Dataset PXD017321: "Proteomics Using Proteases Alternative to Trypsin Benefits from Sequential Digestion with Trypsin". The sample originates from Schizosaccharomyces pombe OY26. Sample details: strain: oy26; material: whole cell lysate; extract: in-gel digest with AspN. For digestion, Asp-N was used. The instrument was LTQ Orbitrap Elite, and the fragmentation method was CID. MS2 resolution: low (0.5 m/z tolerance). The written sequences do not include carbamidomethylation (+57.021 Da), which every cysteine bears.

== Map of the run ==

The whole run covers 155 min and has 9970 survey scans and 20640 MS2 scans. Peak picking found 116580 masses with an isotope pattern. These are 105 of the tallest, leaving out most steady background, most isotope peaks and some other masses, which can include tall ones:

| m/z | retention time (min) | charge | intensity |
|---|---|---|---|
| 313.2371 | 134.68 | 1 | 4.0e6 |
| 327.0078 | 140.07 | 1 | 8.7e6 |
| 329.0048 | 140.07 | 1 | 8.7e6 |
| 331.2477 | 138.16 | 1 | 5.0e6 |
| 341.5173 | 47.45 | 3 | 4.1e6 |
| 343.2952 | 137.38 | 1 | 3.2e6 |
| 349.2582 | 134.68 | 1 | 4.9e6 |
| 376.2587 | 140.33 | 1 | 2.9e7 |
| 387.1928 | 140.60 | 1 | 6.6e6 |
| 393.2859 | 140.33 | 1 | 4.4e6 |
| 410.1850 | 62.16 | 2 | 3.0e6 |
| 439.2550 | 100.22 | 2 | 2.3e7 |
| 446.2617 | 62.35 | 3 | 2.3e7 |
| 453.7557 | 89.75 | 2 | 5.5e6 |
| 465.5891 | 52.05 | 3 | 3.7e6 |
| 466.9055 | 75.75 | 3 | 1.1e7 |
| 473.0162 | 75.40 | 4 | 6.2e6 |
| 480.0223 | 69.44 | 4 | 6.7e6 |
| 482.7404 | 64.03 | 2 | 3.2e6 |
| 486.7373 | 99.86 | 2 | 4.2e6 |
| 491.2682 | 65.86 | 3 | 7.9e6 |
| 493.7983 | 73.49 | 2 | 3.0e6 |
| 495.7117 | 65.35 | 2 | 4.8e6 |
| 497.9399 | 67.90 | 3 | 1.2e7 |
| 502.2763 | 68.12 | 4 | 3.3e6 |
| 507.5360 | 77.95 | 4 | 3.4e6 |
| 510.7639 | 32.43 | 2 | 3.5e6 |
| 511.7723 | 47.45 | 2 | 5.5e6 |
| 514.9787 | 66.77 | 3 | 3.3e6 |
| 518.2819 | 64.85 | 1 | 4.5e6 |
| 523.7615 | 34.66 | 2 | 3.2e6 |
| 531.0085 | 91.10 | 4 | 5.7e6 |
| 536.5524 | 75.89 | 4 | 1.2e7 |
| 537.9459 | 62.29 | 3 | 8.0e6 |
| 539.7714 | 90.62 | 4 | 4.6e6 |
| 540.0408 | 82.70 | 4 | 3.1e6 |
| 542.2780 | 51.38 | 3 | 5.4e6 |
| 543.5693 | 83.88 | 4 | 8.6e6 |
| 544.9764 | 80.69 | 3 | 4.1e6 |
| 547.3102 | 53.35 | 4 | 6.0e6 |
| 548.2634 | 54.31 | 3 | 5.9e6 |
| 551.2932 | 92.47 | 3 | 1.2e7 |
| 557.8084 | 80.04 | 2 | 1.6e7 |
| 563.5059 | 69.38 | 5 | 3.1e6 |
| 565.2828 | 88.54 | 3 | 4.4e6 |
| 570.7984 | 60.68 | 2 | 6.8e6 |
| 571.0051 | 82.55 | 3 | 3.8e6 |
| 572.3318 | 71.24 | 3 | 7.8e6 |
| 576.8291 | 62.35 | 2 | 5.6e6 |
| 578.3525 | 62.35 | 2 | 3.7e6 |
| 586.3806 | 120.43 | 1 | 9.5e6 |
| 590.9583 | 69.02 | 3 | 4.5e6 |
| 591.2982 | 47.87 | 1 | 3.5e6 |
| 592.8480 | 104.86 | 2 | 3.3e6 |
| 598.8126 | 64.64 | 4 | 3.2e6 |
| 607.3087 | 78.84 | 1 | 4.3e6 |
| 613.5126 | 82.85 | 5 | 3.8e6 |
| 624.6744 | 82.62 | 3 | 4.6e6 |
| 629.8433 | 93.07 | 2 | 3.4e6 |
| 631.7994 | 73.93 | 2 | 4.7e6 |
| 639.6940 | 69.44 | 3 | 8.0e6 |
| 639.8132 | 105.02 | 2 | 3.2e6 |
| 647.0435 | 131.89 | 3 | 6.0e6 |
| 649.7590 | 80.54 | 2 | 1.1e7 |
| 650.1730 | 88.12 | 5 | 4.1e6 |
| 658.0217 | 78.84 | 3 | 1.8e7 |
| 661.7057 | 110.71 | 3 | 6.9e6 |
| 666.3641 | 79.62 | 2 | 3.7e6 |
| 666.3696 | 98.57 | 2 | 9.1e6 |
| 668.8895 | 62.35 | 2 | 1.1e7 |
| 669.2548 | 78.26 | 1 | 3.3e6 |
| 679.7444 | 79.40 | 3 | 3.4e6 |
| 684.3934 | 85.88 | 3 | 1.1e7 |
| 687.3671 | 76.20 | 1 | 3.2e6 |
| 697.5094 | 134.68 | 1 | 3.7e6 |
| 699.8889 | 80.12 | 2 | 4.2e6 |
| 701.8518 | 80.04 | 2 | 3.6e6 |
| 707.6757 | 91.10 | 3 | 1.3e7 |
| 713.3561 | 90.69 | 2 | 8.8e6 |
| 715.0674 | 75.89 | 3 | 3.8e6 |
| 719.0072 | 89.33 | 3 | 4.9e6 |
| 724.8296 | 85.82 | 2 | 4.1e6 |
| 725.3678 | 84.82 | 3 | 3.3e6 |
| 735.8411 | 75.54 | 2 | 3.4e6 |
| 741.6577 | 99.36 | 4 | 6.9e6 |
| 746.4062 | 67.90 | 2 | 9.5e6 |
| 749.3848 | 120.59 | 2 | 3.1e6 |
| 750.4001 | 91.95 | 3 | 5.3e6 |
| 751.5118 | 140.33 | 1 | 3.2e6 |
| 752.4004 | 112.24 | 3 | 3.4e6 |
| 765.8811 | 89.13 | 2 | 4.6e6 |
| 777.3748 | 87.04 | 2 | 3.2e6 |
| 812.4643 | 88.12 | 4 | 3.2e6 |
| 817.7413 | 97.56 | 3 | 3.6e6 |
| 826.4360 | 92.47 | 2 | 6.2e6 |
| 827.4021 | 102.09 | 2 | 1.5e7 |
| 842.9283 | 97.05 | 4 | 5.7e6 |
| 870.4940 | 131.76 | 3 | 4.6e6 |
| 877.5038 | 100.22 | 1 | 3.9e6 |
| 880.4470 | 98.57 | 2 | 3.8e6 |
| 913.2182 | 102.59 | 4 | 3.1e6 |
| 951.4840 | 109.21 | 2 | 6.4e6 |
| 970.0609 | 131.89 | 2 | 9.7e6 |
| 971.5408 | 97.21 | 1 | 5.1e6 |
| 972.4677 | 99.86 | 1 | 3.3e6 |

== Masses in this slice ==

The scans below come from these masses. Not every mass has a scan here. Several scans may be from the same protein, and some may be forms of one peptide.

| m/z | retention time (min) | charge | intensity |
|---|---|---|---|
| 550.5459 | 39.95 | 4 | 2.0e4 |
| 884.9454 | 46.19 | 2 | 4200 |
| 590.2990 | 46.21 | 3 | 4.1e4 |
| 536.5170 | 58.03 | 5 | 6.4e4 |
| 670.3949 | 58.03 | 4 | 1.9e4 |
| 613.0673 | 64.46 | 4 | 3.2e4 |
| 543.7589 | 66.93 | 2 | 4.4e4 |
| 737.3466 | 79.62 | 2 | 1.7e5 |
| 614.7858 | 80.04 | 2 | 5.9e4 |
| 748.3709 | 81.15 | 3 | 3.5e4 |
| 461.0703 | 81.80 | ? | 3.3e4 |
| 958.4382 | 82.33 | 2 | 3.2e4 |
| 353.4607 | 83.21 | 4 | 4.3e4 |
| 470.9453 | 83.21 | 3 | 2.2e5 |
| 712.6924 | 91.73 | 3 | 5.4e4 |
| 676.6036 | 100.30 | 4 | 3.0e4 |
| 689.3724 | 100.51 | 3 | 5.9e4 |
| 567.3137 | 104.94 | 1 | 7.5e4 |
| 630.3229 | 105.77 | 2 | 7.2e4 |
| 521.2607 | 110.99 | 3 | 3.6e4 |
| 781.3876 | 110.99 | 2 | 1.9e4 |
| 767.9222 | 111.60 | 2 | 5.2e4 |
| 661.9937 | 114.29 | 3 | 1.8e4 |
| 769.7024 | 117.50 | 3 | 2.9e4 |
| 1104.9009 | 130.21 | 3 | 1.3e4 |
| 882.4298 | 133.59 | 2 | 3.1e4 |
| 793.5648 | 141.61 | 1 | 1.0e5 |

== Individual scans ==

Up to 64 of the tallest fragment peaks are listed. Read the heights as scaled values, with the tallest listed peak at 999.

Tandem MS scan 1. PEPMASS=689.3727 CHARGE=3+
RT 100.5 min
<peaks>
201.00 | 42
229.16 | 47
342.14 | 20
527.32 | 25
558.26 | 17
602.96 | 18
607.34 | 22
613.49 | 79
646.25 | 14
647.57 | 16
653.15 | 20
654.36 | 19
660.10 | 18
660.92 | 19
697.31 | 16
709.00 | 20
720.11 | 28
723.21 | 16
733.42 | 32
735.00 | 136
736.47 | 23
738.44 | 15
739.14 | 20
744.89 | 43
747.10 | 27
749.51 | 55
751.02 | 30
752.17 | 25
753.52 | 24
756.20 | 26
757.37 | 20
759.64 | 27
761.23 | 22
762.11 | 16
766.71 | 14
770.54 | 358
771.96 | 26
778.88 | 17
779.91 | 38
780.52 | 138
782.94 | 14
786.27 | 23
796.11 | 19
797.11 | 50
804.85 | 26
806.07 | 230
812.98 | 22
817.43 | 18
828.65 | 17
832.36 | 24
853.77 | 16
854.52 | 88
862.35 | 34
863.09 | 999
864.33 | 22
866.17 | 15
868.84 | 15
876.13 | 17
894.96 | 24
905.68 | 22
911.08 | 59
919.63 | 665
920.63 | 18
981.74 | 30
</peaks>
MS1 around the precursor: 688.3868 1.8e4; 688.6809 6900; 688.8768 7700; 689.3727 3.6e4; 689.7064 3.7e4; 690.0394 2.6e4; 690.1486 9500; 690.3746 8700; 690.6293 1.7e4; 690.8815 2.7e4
Plausible peptides:
* DLINAATYSVIEEGKTLTK (confidence 99%)
From: Isocitrate dehydrogenase [NAD] subunit 1, mitochondrial (idh1, O13696)
What each peak is: 863.09 -> y16^2; 919.63 -> y17^2; 770.54 -> y14^2; 806.07 -> y15^2; 735.00 -> y13^2; 229.16 -> b2; 862.35 -> b8; 527.32 -> b5; 905.68 -> y8; 342.14 -> b3

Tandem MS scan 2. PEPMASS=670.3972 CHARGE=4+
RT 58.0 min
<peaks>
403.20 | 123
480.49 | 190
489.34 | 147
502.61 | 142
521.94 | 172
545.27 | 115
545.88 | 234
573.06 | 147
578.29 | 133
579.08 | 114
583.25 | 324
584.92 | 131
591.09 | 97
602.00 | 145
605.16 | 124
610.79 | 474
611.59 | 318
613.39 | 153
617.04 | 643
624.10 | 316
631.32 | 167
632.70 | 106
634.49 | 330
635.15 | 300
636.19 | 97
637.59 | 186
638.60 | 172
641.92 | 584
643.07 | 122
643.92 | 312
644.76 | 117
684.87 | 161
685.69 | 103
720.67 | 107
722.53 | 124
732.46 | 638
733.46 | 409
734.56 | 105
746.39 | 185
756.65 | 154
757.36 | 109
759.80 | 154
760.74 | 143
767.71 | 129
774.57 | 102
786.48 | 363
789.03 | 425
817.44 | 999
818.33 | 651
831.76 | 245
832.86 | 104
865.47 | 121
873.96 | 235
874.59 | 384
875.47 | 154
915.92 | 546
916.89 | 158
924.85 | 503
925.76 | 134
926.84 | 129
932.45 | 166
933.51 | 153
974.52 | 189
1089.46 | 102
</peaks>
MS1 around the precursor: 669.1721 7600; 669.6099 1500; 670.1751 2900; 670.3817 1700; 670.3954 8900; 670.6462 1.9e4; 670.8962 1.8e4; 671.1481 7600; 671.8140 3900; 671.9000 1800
Plausible peptides:
* DAKKAEKLRQSLPPALTVTEVGKKA (confidence 99%)
From: Large ribosomal subunit protein eL38B (rpl3802, Q09900)
What each peak is: 817.44 -> b15^2; 617.04 -> b17^3; 732.46 -> y7; 924.85 -> b17^2; 789.03 -> y22^3; 583.25 -> b16^3; 873.96 -> b16^2; 631.32 -> y6; 932.45 -> y9; 684.87 -> b12^2; 613.39 -> y6-H2O; 584.92 -> b10^2; 403.20 -> y4; 1089.46 -> b20^2

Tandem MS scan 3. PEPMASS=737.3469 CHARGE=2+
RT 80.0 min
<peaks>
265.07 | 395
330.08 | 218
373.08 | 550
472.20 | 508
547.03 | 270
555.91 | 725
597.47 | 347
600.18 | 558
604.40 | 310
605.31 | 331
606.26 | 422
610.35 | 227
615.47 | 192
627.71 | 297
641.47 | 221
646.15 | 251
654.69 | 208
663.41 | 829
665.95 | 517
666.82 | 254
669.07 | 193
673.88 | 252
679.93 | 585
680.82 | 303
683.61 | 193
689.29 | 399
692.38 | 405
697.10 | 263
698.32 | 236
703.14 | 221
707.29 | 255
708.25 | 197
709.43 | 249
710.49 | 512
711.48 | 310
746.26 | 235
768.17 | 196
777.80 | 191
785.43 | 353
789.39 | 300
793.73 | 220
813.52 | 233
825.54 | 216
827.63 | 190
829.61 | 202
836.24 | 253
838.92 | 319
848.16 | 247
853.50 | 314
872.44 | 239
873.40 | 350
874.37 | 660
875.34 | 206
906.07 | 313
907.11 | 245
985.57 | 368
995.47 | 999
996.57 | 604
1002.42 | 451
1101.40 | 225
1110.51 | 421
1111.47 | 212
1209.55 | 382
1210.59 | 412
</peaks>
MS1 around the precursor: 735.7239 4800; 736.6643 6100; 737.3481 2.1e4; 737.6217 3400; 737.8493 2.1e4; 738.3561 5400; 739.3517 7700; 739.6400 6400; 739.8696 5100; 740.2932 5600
Plausible peptides:
* DEQVQKGPLDVDM (confidence 99%)
From: Probable ubiquitin carboxyl-terminal hydrolase 12 (ubp12, O60079)
What each peak is: 995.47 -> b9; 555.91 -> b10^2; 874.37 -> y8; 996.57 -> b9 M+1; 679.93 -> y12^2; 600.18 -> b5; 373.08 -> b3; 472.20 -> b4; 1002.42 -> y9; 1110.51 -> b10; 689.29 -> y6; 265.07 -> y2; 1209.55 -> b11; 785.43 -> b7; 605.31 -> b11^2; 746.26 -> y7; 1101.40 -> y10; 1111.47 -> b10 M+1; 875.34 -> y8 M+1; 615.47 -> y11^2

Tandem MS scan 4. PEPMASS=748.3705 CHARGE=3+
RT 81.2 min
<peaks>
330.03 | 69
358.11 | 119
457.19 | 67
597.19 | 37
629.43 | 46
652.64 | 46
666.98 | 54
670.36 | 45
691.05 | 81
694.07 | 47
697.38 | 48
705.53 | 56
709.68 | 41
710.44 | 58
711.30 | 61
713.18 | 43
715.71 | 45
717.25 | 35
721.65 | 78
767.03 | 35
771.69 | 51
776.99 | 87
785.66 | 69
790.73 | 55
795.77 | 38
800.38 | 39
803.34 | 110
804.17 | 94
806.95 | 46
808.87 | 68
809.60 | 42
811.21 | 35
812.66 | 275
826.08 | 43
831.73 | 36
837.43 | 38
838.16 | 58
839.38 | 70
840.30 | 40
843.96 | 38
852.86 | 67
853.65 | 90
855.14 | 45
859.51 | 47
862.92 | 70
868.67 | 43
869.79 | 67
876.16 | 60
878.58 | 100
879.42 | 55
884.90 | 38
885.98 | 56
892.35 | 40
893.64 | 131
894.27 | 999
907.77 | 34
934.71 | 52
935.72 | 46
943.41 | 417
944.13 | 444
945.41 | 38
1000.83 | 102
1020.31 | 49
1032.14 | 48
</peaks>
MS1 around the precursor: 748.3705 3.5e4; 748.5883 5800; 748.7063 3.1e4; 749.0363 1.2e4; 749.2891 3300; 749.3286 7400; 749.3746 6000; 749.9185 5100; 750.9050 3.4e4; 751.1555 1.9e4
Plausible peptides:
* (ac)-SDIVYANVSHYNKIEASKY (confidence 90%)
From: Uncharacterized methyltransferase C1347.09 (SPBC1347.09, O94628)
What each peak is: 894.27 -> y15^2; 943.41 -> y16^2; 812.66 -> y14^2; 358.11 -> b3; 803.34 -> y14-H2O^2; 776.99 -> y13^2; 691.05 -> b6; 330.03 -> a3; 457.19 -> b4; 597.19 -> y5

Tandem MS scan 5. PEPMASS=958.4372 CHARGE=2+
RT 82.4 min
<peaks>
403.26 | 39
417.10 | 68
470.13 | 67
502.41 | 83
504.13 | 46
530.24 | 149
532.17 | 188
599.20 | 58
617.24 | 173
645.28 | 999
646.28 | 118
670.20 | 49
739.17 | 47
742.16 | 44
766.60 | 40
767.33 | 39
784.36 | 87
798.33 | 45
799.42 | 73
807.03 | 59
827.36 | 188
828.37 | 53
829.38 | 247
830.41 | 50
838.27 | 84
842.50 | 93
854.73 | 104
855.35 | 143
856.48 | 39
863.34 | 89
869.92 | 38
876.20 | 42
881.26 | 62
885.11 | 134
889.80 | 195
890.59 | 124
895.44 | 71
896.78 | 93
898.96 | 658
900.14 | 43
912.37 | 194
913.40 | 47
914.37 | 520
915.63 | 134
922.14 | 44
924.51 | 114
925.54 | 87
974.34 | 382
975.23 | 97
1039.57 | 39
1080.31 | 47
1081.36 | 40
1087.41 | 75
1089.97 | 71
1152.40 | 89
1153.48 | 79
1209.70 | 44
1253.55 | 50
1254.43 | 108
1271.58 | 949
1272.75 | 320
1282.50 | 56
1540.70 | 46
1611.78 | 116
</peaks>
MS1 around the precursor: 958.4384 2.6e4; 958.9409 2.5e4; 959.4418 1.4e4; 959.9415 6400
Plausible peptides:
* DMREIPSLPNEEEANAT (confidence 99%)
From: Myo-inositol transporter 2 (itr2, P87110)
What each peak is: 645.28 -> b5; 1271.58 -> y12; 898.96 -> b16^2; 974.34 -> y9; 1272.75 -> y12 M+1; 829.38 -> b7; 532.17 -> b4; 617.24 -> y6-NH3 or a5; 646.28 -> b5 M+1; 1611.78 -> b14; 924.51 -> b8-H2O; 975.23 -> y9 M+1; 863.34 -> b15^2; 1087.41 -> y10; 1282.50 -> b11; 830.41 -> b7 M+1; 1253.55 -> y12-H2O; 504.13 -> a4; 1540.70 -> b13; 1039.57 -> b9; 403.26 -> b3

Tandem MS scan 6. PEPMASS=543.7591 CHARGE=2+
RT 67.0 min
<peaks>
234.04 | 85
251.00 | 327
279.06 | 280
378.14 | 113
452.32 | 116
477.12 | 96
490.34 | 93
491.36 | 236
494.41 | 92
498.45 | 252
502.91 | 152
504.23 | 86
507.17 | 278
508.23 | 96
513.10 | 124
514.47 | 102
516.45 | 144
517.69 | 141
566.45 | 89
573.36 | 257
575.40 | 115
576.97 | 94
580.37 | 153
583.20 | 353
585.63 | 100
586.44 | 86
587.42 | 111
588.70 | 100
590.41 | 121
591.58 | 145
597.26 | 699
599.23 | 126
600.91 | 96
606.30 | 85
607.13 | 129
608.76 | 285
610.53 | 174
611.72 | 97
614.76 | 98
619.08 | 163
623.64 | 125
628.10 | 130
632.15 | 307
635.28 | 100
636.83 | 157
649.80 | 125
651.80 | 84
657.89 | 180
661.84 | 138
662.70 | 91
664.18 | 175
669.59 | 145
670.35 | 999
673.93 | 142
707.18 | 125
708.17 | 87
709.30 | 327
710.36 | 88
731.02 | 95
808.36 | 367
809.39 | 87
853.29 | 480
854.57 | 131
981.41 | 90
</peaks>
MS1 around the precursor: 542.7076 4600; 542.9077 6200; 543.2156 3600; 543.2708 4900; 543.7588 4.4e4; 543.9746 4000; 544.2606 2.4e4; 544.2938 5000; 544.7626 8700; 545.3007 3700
Plausible peptides:
* DYVEQFAKS (confidence 99%)
From: Ubiquitin-conjugating enzyme E2 14 (ubc14, Q9UTN8)
What each peak is: 853.29 -> b7; 808.36 -> y7; 251.00 -> a2; 709.30 -> y6; 279.06 -> b2; 507.17 -> b4; 580.37 -> y5; 452.32 -> y4; 378.14 -> b3; 635.28 -> b5; 508.23 -> b4 M+1; 981.41 -> b8; 710.36 -> y6 M+1; 809.39 -> y7 M+1; 234.04 -> y2

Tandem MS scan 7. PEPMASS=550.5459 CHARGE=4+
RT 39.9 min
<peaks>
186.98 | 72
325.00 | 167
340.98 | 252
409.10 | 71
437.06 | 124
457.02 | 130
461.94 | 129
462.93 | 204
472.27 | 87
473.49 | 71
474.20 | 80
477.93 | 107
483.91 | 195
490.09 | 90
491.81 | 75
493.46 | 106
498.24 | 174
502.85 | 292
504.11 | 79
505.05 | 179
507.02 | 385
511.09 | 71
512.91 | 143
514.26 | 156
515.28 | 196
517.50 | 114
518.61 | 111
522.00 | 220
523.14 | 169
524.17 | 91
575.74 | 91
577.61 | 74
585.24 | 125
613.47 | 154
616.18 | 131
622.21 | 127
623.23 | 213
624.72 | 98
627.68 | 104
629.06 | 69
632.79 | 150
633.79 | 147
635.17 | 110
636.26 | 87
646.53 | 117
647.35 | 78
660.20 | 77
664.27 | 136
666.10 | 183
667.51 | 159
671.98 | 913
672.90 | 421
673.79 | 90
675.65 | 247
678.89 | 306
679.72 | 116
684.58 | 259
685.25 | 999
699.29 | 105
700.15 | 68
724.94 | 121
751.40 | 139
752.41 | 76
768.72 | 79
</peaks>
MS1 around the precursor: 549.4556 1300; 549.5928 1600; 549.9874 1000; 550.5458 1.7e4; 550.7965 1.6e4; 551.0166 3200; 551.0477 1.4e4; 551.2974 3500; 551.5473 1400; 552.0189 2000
Plausible peptides:
* DANESHKPKKISLSSKSTLE (confidence 99%)
From: Probable ubiquitin carboxyl-terminal hydrolase 12 (ubp12, O60079)
What each peak is: 671.98 -> y18^3; 751.40 -> y7; 664.27 -> y6; 724.94 -> b13^2; 768.72 -> b14^2; 752.41 -> y7 M+1; 186.98 -> b2

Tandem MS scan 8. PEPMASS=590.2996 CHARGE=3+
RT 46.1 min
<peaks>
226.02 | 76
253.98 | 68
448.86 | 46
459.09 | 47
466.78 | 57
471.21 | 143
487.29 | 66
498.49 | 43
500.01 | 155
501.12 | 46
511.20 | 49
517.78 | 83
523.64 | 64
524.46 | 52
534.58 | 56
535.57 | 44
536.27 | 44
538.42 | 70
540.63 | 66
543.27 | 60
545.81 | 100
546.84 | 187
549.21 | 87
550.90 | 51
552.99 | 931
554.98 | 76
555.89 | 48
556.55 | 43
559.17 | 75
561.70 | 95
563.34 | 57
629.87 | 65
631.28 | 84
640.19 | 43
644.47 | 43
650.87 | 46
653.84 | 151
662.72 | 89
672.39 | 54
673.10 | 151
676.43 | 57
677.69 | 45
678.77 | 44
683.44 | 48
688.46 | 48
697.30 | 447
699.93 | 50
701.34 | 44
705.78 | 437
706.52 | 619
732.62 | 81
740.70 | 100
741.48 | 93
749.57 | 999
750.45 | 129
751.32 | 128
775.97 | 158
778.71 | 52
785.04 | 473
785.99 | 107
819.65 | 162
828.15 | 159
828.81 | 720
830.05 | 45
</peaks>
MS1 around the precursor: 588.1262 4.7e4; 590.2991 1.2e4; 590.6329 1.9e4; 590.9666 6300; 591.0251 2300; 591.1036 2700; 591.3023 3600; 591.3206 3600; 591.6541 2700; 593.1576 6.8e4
Plausible peptides:
* (ac)-ASASPSSSRRLTKEYS (confidence 99%)
From: Ubiquitin-conjugating enzyme E2 14 (ubc14, Q9UTN8)
What each peak is: 749.57 -> y13^2; 552.99 -> y15^3; 828.81 -> y15^2; 785.04 -> y14^2; 705.78 -> y12^2; 819.65 -> y15-H2O^2; 775.97 -> y14-H2O^2; 500.01 -> y13^3; 471.21 -> y12^3; 517.78 -> y8-H2O^2 or y14-H2O^3; 543.27 -> b6

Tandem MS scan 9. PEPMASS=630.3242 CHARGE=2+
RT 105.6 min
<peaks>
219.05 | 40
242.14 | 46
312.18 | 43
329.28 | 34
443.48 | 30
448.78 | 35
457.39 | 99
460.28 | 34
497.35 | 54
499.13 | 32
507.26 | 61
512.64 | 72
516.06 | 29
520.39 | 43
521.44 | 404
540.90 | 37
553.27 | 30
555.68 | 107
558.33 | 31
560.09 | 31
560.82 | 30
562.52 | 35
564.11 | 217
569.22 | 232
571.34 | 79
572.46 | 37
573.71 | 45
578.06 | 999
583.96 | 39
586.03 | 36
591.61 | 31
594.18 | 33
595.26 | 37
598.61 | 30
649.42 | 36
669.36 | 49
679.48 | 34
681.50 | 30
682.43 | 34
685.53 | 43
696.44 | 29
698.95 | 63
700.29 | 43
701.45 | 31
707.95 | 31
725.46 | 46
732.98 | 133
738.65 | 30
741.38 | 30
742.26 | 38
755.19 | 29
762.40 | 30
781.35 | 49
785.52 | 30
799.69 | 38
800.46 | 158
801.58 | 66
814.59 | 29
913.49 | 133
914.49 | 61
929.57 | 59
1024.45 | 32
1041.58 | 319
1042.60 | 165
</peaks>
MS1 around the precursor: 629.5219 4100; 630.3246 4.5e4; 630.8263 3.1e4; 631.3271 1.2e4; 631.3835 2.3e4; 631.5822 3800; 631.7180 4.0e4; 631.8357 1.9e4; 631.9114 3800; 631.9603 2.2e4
Plausible peptides:
* DFGHPFVLQLS (confidence 99%)
From: Probable ubiquitin carboxyl-terminal hydrolase 12 (ubp12, O60079)
What each peak is: 578.06 -> b10^2; 521.44 -> b9^2; 1041.58 -> b9; 564.11 -> y10-H2O^2; 1042.60 -> b9 M+1; 800.46 -> b7; 913.49 -> b8; 457.39 -> b4 or b8^2; 801.58 -> b7 M+1; 914.49 -> b8 M+1; 219.05 -> y2; 329.28 -> y3-H2O; 460.28 -> y4; 1024.45 -> b9-NH3; 785.52 -> y7-H2O

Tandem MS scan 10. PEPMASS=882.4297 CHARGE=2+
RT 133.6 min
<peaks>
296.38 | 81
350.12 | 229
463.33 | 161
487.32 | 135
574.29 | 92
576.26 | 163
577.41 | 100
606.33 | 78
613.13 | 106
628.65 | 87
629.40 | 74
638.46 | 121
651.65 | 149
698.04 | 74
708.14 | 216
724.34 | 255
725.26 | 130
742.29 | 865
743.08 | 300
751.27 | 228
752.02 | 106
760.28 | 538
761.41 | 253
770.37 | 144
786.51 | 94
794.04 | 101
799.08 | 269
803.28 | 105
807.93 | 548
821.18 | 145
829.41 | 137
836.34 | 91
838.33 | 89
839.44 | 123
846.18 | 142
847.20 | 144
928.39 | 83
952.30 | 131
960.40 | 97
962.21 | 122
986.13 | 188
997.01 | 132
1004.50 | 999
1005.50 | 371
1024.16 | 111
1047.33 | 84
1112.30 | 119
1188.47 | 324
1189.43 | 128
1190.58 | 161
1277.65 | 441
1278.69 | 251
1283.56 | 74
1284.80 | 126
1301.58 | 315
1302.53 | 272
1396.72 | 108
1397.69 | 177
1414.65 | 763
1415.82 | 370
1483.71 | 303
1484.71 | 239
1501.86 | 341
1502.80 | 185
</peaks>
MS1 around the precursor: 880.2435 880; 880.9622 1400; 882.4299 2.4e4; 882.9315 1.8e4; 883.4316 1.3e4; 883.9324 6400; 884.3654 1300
Plausible peptides:
* DELESWSNNLLLSML (confidence 99%)
From: Nuclear bridge Ish domain protein les1 (les1, O94559)
What each peak is: 1004.50 -> y9; 742.29 -> b6-H2O; 1414.65 -> b12; 760.28 -> b6; 1277.65 -> y11; 1005.50 -> y9 M+1; 1415.82 -> b12 M+1; 1188.47 -> b10; 1301.58 -> b11; 1483.71 -> b13-H2O; 1302.53 -> b11 M+1; 761.41 -> b6 M+1; 1278.69 -> y11 M+1; 1484.71 -> b13-H2O M+1; 350.12 -> y3; 1397.69 -> b12-NH3; 576.26 -> y5; 1190.58 -> y10; 463.33 -> y4; 847.20 -> b7; 1189.43 -> b10 M+1; 1396.72 -> b12-H2O; 574.29 -> b5; 1283.56 -> b11-H2O

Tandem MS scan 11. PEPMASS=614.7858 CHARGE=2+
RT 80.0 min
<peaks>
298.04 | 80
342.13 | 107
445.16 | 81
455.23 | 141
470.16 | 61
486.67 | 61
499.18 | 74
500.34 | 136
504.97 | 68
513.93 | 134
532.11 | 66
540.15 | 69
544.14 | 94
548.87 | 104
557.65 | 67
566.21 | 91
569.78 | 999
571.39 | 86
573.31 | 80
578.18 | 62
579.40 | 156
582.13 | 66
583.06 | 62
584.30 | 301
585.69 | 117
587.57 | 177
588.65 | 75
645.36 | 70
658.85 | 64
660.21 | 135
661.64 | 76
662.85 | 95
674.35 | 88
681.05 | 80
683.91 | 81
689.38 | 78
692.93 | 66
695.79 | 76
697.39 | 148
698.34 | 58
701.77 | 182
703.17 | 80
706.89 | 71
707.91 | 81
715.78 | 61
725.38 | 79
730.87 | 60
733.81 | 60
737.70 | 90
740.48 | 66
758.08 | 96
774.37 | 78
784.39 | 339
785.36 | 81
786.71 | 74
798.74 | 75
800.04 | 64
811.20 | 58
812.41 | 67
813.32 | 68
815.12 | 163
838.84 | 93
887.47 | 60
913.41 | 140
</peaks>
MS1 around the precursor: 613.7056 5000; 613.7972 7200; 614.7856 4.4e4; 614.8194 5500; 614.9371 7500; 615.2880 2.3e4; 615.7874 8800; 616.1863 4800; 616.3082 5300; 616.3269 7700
Plausible peptides:
* DSLESLELGHE (confidence 99%)
From: Probable ubiquitin carboxyl-terminal hydrolase 12 (ubp12, O60079)
What each peak is: 784.39 -> y7; 584.30 -> y5; 697.39 -> y6; 455.23 -> y4; 913.41 -> y8; 513.93 -> y9^2; 342.13 -> y3; 785.36 -> y7 M+1; 445.16 -> b4; 774.37 -> b7; 645.36 -> b6; 887.47 -> b8; 698.34 -> y6 M+1

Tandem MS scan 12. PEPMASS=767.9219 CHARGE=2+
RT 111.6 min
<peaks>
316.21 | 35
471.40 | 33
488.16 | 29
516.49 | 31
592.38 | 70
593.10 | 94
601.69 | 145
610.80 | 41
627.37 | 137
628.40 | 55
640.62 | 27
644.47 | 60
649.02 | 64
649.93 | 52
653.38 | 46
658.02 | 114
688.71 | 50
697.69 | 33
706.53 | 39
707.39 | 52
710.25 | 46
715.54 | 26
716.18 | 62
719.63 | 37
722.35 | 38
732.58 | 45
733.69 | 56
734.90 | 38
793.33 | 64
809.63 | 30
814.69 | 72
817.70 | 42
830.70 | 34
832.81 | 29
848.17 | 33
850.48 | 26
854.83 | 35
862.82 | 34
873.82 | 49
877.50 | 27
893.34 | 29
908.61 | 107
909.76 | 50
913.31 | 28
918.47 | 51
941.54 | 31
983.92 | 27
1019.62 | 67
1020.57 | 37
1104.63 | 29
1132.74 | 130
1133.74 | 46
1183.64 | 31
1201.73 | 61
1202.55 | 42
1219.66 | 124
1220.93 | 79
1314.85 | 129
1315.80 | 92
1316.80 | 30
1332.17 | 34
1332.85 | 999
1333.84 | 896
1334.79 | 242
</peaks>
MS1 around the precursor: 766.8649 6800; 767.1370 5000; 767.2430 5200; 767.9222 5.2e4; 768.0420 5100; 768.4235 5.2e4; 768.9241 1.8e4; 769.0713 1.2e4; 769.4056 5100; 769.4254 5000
Plausible peptides:
* DLLEGVKYTLSLPS (confidence 99%)
From: Probable ubiquitin carboxyl-terminal hydrolase 12 (ubp12, O60079)
What each peak is: 1332.85 -> b12; 1333.84 -> b12 M+1; 627.37 -> b6; 1132.74 -> b10; 1314.85 -> b12-H2O; 1219.66 -> b11; 658.02 -> b12-H2O^2; 908.61 -> y8; 1019.62 -> b9; 1201.73 -> b11-H2O; 628.40 -> b6 M+1; 909.76 -> y8 M+1; 1133.74 -> b10 M+1; 1202.55 -> b11-H2O M+1; 1020.57 -> b9 M+1; 316.21 -> y3; 471.40 -> b4; 516.49 -> y5

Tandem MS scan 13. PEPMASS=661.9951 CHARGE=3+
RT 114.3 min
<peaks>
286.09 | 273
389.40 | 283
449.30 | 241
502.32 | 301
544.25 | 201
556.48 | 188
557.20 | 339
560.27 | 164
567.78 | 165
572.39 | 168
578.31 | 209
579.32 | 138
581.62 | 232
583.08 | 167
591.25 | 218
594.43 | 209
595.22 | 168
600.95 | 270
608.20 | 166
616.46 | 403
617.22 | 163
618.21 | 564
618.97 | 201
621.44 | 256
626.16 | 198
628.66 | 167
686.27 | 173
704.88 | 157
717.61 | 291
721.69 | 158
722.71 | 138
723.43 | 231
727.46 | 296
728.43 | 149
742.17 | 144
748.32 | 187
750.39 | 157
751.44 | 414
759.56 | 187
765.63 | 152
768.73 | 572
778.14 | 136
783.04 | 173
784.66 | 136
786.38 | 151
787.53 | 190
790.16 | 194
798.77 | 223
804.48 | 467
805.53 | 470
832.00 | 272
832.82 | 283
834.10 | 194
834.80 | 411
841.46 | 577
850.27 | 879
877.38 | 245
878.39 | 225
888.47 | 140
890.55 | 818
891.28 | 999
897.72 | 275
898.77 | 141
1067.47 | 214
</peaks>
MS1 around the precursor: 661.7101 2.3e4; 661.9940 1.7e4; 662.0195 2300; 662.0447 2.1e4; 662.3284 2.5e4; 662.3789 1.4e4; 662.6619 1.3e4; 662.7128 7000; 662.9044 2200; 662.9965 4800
Plausible peptides: no reliable match

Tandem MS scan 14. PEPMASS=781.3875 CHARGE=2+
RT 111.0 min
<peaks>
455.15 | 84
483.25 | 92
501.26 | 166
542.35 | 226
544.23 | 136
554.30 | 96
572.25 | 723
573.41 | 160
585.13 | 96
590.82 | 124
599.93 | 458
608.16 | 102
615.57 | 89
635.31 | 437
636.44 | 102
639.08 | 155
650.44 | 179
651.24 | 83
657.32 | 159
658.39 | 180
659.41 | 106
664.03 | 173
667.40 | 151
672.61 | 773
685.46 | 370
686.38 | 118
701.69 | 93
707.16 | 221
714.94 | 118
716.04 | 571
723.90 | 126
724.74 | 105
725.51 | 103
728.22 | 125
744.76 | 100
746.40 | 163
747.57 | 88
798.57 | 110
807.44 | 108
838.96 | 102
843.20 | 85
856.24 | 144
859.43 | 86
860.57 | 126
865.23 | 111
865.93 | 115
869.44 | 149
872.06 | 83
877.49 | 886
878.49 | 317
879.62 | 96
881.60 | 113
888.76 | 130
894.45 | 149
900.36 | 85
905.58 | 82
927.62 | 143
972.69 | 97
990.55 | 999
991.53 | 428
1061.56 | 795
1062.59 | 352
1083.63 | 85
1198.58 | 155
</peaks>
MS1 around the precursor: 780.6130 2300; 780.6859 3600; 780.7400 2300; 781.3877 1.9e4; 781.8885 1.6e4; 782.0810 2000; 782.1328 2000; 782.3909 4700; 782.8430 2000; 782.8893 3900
Plausible peptides:
* DFTHAILERMESL (confidence 99%)
From: Isocitrate dehydrogenase [NAD] subunit 1, mitochondrial (idh1, O13696)
What each peak is: 990.55 -> y8; 877.49 -> y7; 1061.56 -> y9; 672.61 -> b11^2; 572.25 -> b5; 716.04 -> b12^2; 599.93 -> y10^2; 635.31 -> y5; 991.53 -> y8 M+1; 685.46 -> b6; 1062.59 -> y9 M+1; 878.49 -> y7 M+1; 650.44 -> y11^2; 501.26 -> b4; 746.40 -> y6-H2O; 573.41 -> b5 M+1; 1198.58 -> y10; 667.40 -> b6-H2O; 927.62 -> b8; 544.23 -> a5; 723.90 -> y12^2; 686.38 -> b6 M+1; 798.57 -> b7; 636.44 -> y5 M+1; 554.30 -> b5-H2O; 483.25 -> b4-H2O; 747.57 -> y6-H2O M+1; 859.43 -> y7-H2O; 1083.63 -> b9

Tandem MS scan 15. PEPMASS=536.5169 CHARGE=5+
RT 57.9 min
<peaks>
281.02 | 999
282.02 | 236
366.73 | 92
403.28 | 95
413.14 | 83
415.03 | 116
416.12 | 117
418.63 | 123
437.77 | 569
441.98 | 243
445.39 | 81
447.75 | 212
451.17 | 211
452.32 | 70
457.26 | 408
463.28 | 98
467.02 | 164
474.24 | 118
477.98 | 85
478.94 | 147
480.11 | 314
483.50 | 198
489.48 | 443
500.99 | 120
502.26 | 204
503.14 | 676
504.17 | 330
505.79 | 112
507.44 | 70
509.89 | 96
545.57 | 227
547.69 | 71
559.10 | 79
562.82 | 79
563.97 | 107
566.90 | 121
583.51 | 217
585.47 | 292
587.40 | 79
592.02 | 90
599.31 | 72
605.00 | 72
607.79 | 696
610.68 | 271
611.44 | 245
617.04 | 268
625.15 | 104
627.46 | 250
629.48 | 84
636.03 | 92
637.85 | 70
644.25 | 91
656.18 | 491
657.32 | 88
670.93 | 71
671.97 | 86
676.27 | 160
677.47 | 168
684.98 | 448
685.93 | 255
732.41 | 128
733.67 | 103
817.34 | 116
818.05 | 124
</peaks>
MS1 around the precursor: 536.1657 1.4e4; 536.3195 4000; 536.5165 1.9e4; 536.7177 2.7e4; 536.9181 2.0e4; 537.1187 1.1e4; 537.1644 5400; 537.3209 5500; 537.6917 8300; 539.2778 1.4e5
The same neutral mass as scan 2, at another charge and at about the same time. Shared peaks include scan 2's b12^2, y4 and y7.
Plausible peptides:
* DAKKAEKLRQSLPPALTVTEVGKKA (confidence 90%)
From: Large ribosomal subunit protein eL38B (rpl3802, Q09900)
What each peak is: 607.79 -> y12^2; 437.77 -> y13^3; 656.18 -> y13^2; 684.98 -> b12^2; 489.48 -> b13^3; 457.26 -> b12^3; 502.26 -> y5; 732.41 -> y7; 733.67 -> b13^2; 403.28 -> y4; 559.10 -> y11^2

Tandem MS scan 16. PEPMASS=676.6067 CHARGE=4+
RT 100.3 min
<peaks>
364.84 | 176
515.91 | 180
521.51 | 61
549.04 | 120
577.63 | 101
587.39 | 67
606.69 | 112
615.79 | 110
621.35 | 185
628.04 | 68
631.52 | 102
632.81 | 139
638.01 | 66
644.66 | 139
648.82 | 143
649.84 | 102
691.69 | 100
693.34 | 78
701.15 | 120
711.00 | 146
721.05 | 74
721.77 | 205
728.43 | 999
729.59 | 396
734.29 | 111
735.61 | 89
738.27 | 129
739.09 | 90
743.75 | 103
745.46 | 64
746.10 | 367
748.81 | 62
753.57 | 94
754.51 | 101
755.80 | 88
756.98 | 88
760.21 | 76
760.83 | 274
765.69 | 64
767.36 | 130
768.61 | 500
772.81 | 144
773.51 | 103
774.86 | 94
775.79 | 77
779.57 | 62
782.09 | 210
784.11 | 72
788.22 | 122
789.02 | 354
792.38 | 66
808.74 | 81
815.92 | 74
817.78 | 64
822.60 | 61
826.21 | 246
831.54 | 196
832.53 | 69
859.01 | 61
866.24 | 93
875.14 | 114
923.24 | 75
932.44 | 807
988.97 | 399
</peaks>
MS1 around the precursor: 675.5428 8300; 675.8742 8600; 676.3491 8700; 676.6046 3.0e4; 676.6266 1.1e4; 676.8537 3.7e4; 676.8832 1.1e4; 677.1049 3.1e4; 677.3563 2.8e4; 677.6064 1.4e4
Plausible peptides:
* DRFEKIPTGWNMSVSNLPLLTER (confidence 99%)
From: Probable ubiquitin carboxyl-terminal hydrolase 12 (ubp12, O60079)
What each peak is: 728.43 -> y6; 932.44 -> b16^2; 988.97 -> b17^2; 729.59 -> y6 M+1; 782.09 -> b13^2; 831.54 -> b14^2; 364.84 -> y6^2; 738.27 -> b12^2; 875.14 -> b15^2; 615.79 -> b10^2 or b16-H2O^3; 631.52 -> y5; 859.01 -> y15^2

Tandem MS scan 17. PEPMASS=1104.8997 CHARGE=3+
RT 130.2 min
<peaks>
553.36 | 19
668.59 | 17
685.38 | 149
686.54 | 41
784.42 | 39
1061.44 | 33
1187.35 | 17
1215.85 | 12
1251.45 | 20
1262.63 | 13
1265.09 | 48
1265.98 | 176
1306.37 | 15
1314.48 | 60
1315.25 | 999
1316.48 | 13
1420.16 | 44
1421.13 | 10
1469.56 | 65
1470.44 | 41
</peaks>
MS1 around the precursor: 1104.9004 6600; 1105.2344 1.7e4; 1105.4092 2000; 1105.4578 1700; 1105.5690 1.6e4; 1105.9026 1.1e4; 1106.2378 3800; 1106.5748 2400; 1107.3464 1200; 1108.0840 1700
Plausible peptides:
* DIAERSQYVNAANTISELLHFGVVPIVNEN (confidence 60%)
* something unlisted (confidence 40%)
From: Probable glutamate 5-kinase (SPAC17H9.13c, O13810), if the peptide is right
What each peak is: 685.38 -> y6; 1469.56 -> b27^2; 1314.48 -> b24^2; 1265.09 -> b23^2; 1420.16 -> b26^2; 686.54 -> y6 M+1; 784.42 -> y7

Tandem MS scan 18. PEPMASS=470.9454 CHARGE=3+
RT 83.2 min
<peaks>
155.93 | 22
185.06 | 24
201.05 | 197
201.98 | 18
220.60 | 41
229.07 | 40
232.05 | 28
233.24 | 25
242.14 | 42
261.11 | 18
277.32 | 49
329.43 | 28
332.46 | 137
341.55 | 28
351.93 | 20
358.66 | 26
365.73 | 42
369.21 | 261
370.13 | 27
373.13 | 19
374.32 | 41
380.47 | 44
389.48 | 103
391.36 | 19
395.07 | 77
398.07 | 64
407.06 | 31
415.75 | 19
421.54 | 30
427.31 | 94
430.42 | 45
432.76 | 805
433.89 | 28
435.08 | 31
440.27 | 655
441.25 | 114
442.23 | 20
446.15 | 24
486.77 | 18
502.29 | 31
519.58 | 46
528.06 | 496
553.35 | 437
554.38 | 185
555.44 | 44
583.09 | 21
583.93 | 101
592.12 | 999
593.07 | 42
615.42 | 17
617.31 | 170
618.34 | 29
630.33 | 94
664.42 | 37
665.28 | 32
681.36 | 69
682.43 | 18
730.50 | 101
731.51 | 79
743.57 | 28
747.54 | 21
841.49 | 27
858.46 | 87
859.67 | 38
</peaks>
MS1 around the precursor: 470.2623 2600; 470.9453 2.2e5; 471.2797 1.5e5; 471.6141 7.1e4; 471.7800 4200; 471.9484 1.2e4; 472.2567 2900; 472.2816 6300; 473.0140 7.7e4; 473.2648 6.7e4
Plausible peptides:
* DIKLFLQLAHRG (confidence 99%)
From: Large ribosomal subunit protein eL38B (rpl3802, Q09900)
What each peak is: 592.12 -> y10^2; 432.76 -> y11^3; 440.27 -> y4; 528.06 -> y9^2; 553.35 -> y5; 369.21 -> y3; 201.05 -> a2; 554.38 -> y5 M+1; 617.31 -> b5; 441.25 -> y4 M+1; 389.48 -> y7-NH3^2 or y10-NH3^3; 730.50 -> b6; 858.46 -> b7; 681.36 -> y6; 365.73 -> b6^2; 229.07 -> b2; 618.34 -> b5 M+1; 232.05 -> y2; 370.13 -> y3 M+1; 682.43 -> y6 M+1

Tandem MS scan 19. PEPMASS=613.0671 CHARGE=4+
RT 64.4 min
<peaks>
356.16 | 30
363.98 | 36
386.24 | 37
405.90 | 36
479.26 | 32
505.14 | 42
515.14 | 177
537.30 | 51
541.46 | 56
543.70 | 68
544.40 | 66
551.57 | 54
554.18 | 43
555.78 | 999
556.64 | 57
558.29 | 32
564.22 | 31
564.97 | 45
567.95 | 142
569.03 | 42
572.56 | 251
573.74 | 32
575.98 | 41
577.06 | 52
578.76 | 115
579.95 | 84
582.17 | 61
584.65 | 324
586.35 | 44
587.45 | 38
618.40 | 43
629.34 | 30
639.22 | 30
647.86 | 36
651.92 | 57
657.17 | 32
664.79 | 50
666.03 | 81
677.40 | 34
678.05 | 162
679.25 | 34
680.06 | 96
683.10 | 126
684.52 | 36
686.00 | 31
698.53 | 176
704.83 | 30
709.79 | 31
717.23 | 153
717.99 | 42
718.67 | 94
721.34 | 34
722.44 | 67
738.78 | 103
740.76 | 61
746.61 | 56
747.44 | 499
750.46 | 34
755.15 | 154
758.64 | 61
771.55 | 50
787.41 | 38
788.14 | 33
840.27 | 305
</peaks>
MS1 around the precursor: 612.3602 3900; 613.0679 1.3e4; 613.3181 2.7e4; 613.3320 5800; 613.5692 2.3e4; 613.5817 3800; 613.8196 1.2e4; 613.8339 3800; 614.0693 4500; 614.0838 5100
Plausible peptides: unassigned

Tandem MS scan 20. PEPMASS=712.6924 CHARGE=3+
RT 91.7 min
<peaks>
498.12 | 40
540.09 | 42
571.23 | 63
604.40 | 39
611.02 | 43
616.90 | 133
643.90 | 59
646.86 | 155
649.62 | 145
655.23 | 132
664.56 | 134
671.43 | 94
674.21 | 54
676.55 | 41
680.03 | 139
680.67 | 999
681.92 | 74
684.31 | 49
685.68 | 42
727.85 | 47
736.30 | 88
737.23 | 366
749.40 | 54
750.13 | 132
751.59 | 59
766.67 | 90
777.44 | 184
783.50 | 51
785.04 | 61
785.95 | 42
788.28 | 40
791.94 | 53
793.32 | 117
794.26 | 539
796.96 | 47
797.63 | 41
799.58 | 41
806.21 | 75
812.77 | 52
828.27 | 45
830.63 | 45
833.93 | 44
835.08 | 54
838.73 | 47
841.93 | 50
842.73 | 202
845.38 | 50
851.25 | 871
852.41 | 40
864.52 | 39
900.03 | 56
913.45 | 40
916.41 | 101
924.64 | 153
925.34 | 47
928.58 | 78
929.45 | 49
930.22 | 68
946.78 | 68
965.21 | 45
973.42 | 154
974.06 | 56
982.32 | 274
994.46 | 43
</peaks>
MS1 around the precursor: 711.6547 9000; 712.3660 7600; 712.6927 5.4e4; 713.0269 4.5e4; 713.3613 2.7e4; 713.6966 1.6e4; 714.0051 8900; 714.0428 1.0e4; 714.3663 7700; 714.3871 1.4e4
Plausible peptides:
* (ac)-MDFNNIPLATIKSSDDKGK (confidence 99%)
From: Myo-inositol transporter 2 (itr2, P87110)
What each peak is: 680.67 -> y13^2; 851.25 -> y16^2; 794.26 -> y15^2; 737.23 -> y14^2; 982.32 -> y18^2; 777.44 -> b6; 973.42 -> y18-H2O^2; 924.64 -> y17^2; 649.62 -> y6; 616.90 -> y17^3; 655.23 -> y18^3; 864.52 -> y8

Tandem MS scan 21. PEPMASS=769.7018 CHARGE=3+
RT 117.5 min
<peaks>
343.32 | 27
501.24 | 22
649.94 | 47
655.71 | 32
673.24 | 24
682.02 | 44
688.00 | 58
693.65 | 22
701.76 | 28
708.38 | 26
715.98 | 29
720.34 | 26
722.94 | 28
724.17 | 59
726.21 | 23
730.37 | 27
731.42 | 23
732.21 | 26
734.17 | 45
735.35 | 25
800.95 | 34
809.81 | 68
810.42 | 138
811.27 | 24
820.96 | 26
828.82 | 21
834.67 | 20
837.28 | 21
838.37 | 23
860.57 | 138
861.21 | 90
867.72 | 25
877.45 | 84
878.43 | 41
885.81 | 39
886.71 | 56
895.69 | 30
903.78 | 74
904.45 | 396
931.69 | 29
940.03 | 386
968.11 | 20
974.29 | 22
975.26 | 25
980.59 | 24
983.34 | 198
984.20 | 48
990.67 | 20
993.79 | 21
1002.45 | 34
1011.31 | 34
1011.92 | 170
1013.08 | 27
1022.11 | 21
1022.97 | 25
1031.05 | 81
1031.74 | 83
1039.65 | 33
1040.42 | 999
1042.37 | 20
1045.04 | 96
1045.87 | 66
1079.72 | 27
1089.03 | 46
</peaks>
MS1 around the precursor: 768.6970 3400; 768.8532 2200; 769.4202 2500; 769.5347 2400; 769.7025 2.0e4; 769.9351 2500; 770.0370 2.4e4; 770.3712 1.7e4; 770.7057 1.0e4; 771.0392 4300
Against scan 14, the neutral mass is about 745.32 Da heavier. Shared peaks include that scan's y7 and y8. Moved by the same mass, divided by the ion's charge: that scan's b11^2 to 1045.04 (b20^2 here).
Plausible peptides:
* DLGGSASTGDFTHAILERMESL (confidence 99%)
From: Isocitrate dehydrogenase [NAD] subunit 1, mitochondrial (idh1, O13696)
What each peak is: 1040.42 -> y20^2; 983.34 -> y18^2; 1011.92 -> y19^2; 860.57 -> y15^2; 1045.04 -> b20^2; 877.45 -> y7; 1031.05 -> y20-H2O^2; 878.43 -> y7 M+1; 501.24 -> b6; 990.67 -> y8

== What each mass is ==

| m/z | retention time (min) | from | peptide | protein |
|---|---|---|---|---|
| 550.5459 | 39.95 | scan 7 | DANESHKPKKISLSSKSTLE | ubp12 |
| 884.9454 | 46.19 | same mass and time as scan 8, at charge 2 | (ac)-ASASPSSSRRLTKEYS | ubc14 |
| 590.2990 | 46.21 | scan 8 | (ac)-ASASPSSSRRLTKEYS | ubc14 |
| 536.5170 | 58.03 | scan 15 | DAKKAEKLRQSLPPALTVTEVGKKA | rpl3802 |
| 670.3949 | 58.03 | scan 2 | DAKKAEKLRQSLPPALTVTEVGKKA | rpl3802 |
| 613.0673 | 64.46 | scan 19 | no label | - |
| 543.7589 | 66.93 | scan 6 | DYVEQFAKS | ubc14 |
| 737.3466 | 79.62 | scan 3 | DEQVQKGPLDVDM | ubp12 |
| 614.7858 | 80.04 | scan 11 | DSLESLELGHE | ubp12 |
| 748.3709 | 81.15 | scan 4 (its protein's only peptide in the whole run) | (ac)-SDIVYANVSHYNKIEASKY | SPBC1347.09 (rests on one peptide) |
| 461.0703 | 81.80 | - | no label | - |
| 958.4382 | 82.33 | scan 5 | DMREIPSLPNEEEANAT | itr2 |
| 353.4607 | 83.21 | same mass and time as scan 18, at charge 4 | DIKLFLQLAHRG | rpl3802 |
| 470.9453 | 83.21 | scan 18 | DIKLFLQLAHRG | rpl3802 |
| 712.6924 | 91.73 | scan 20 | (ac)-MDFNNIPLATIKSSDDKGK | itr2 |
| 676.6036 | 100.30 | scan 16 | DRFEKIPTGWNMSVSNLPLLTER | ubp12 |
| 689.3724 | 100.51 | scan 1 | DLINAATYSVIEEGKTLTK | idh1 |
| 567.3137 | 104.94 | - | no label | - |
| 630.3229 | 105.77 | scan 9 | DFGHPFVLQLS | ubp12 |
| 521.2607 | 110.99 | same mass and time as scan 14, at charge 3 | DFTHAILERMESL | idh1 |
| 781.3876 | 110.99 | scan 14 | DFTHAILERMESL | idh1 |
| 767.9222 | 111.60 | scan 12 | DLLEGVKYTLSLPS | ubp12 |
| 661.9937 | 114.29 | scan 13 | no label | - |
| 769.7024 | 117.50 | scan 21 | DLGGSASTGDFTHAILERMESL | idh1 |
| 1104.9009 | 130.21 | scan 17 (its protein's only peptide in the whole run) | DIAERSQYVNAANTISELLHFGVVPIVNEN (uncertain) | SPAC17H9.13c, if the peptide is right (rests on one peptide) |
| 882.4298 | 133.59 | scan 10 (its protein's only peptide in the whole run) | DELESWSNNLLLSML | les1 (rests on one peptide) |
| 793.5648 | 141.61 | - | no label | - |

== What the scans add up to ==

- Scans 1, 14 and 21: 3 peptides of Isocitrate dehydrogenase [NAD] subunit 1, mitochondrial (idh1, O13696). These scans cover residues 316-356 of its 356 residues.
- Scans 2, 15 and 18: 2 peptides of Large ribosomal subunit protein eL38B (rpl3802, Q09900). These scans cover residues 7-18 and 50-74 of its 74 residues.
- Scans 3, 7, 9, 11, 12 and 16: 6 peptides of Probable ubiquitin carboxyl-terminal hydrolase 12 (ubp12, O60079). These scans cover residues 182-215, 617-627, 658-681 and 696-718 of its 979 residues.
- Scans 5 and 20: 2 peptides of Myo-inositol transporter 2 (itr2, P87110). These scans cover residues 1-19 and 41-57 of its 557 residues.
- Scans 6 and 8: 2 peptides of Ubiquitin-conjugating enzyme E2 14 (ubc14, Q9UTN8). These scans cover residues 2-17 and 147-155 of its 155 residues.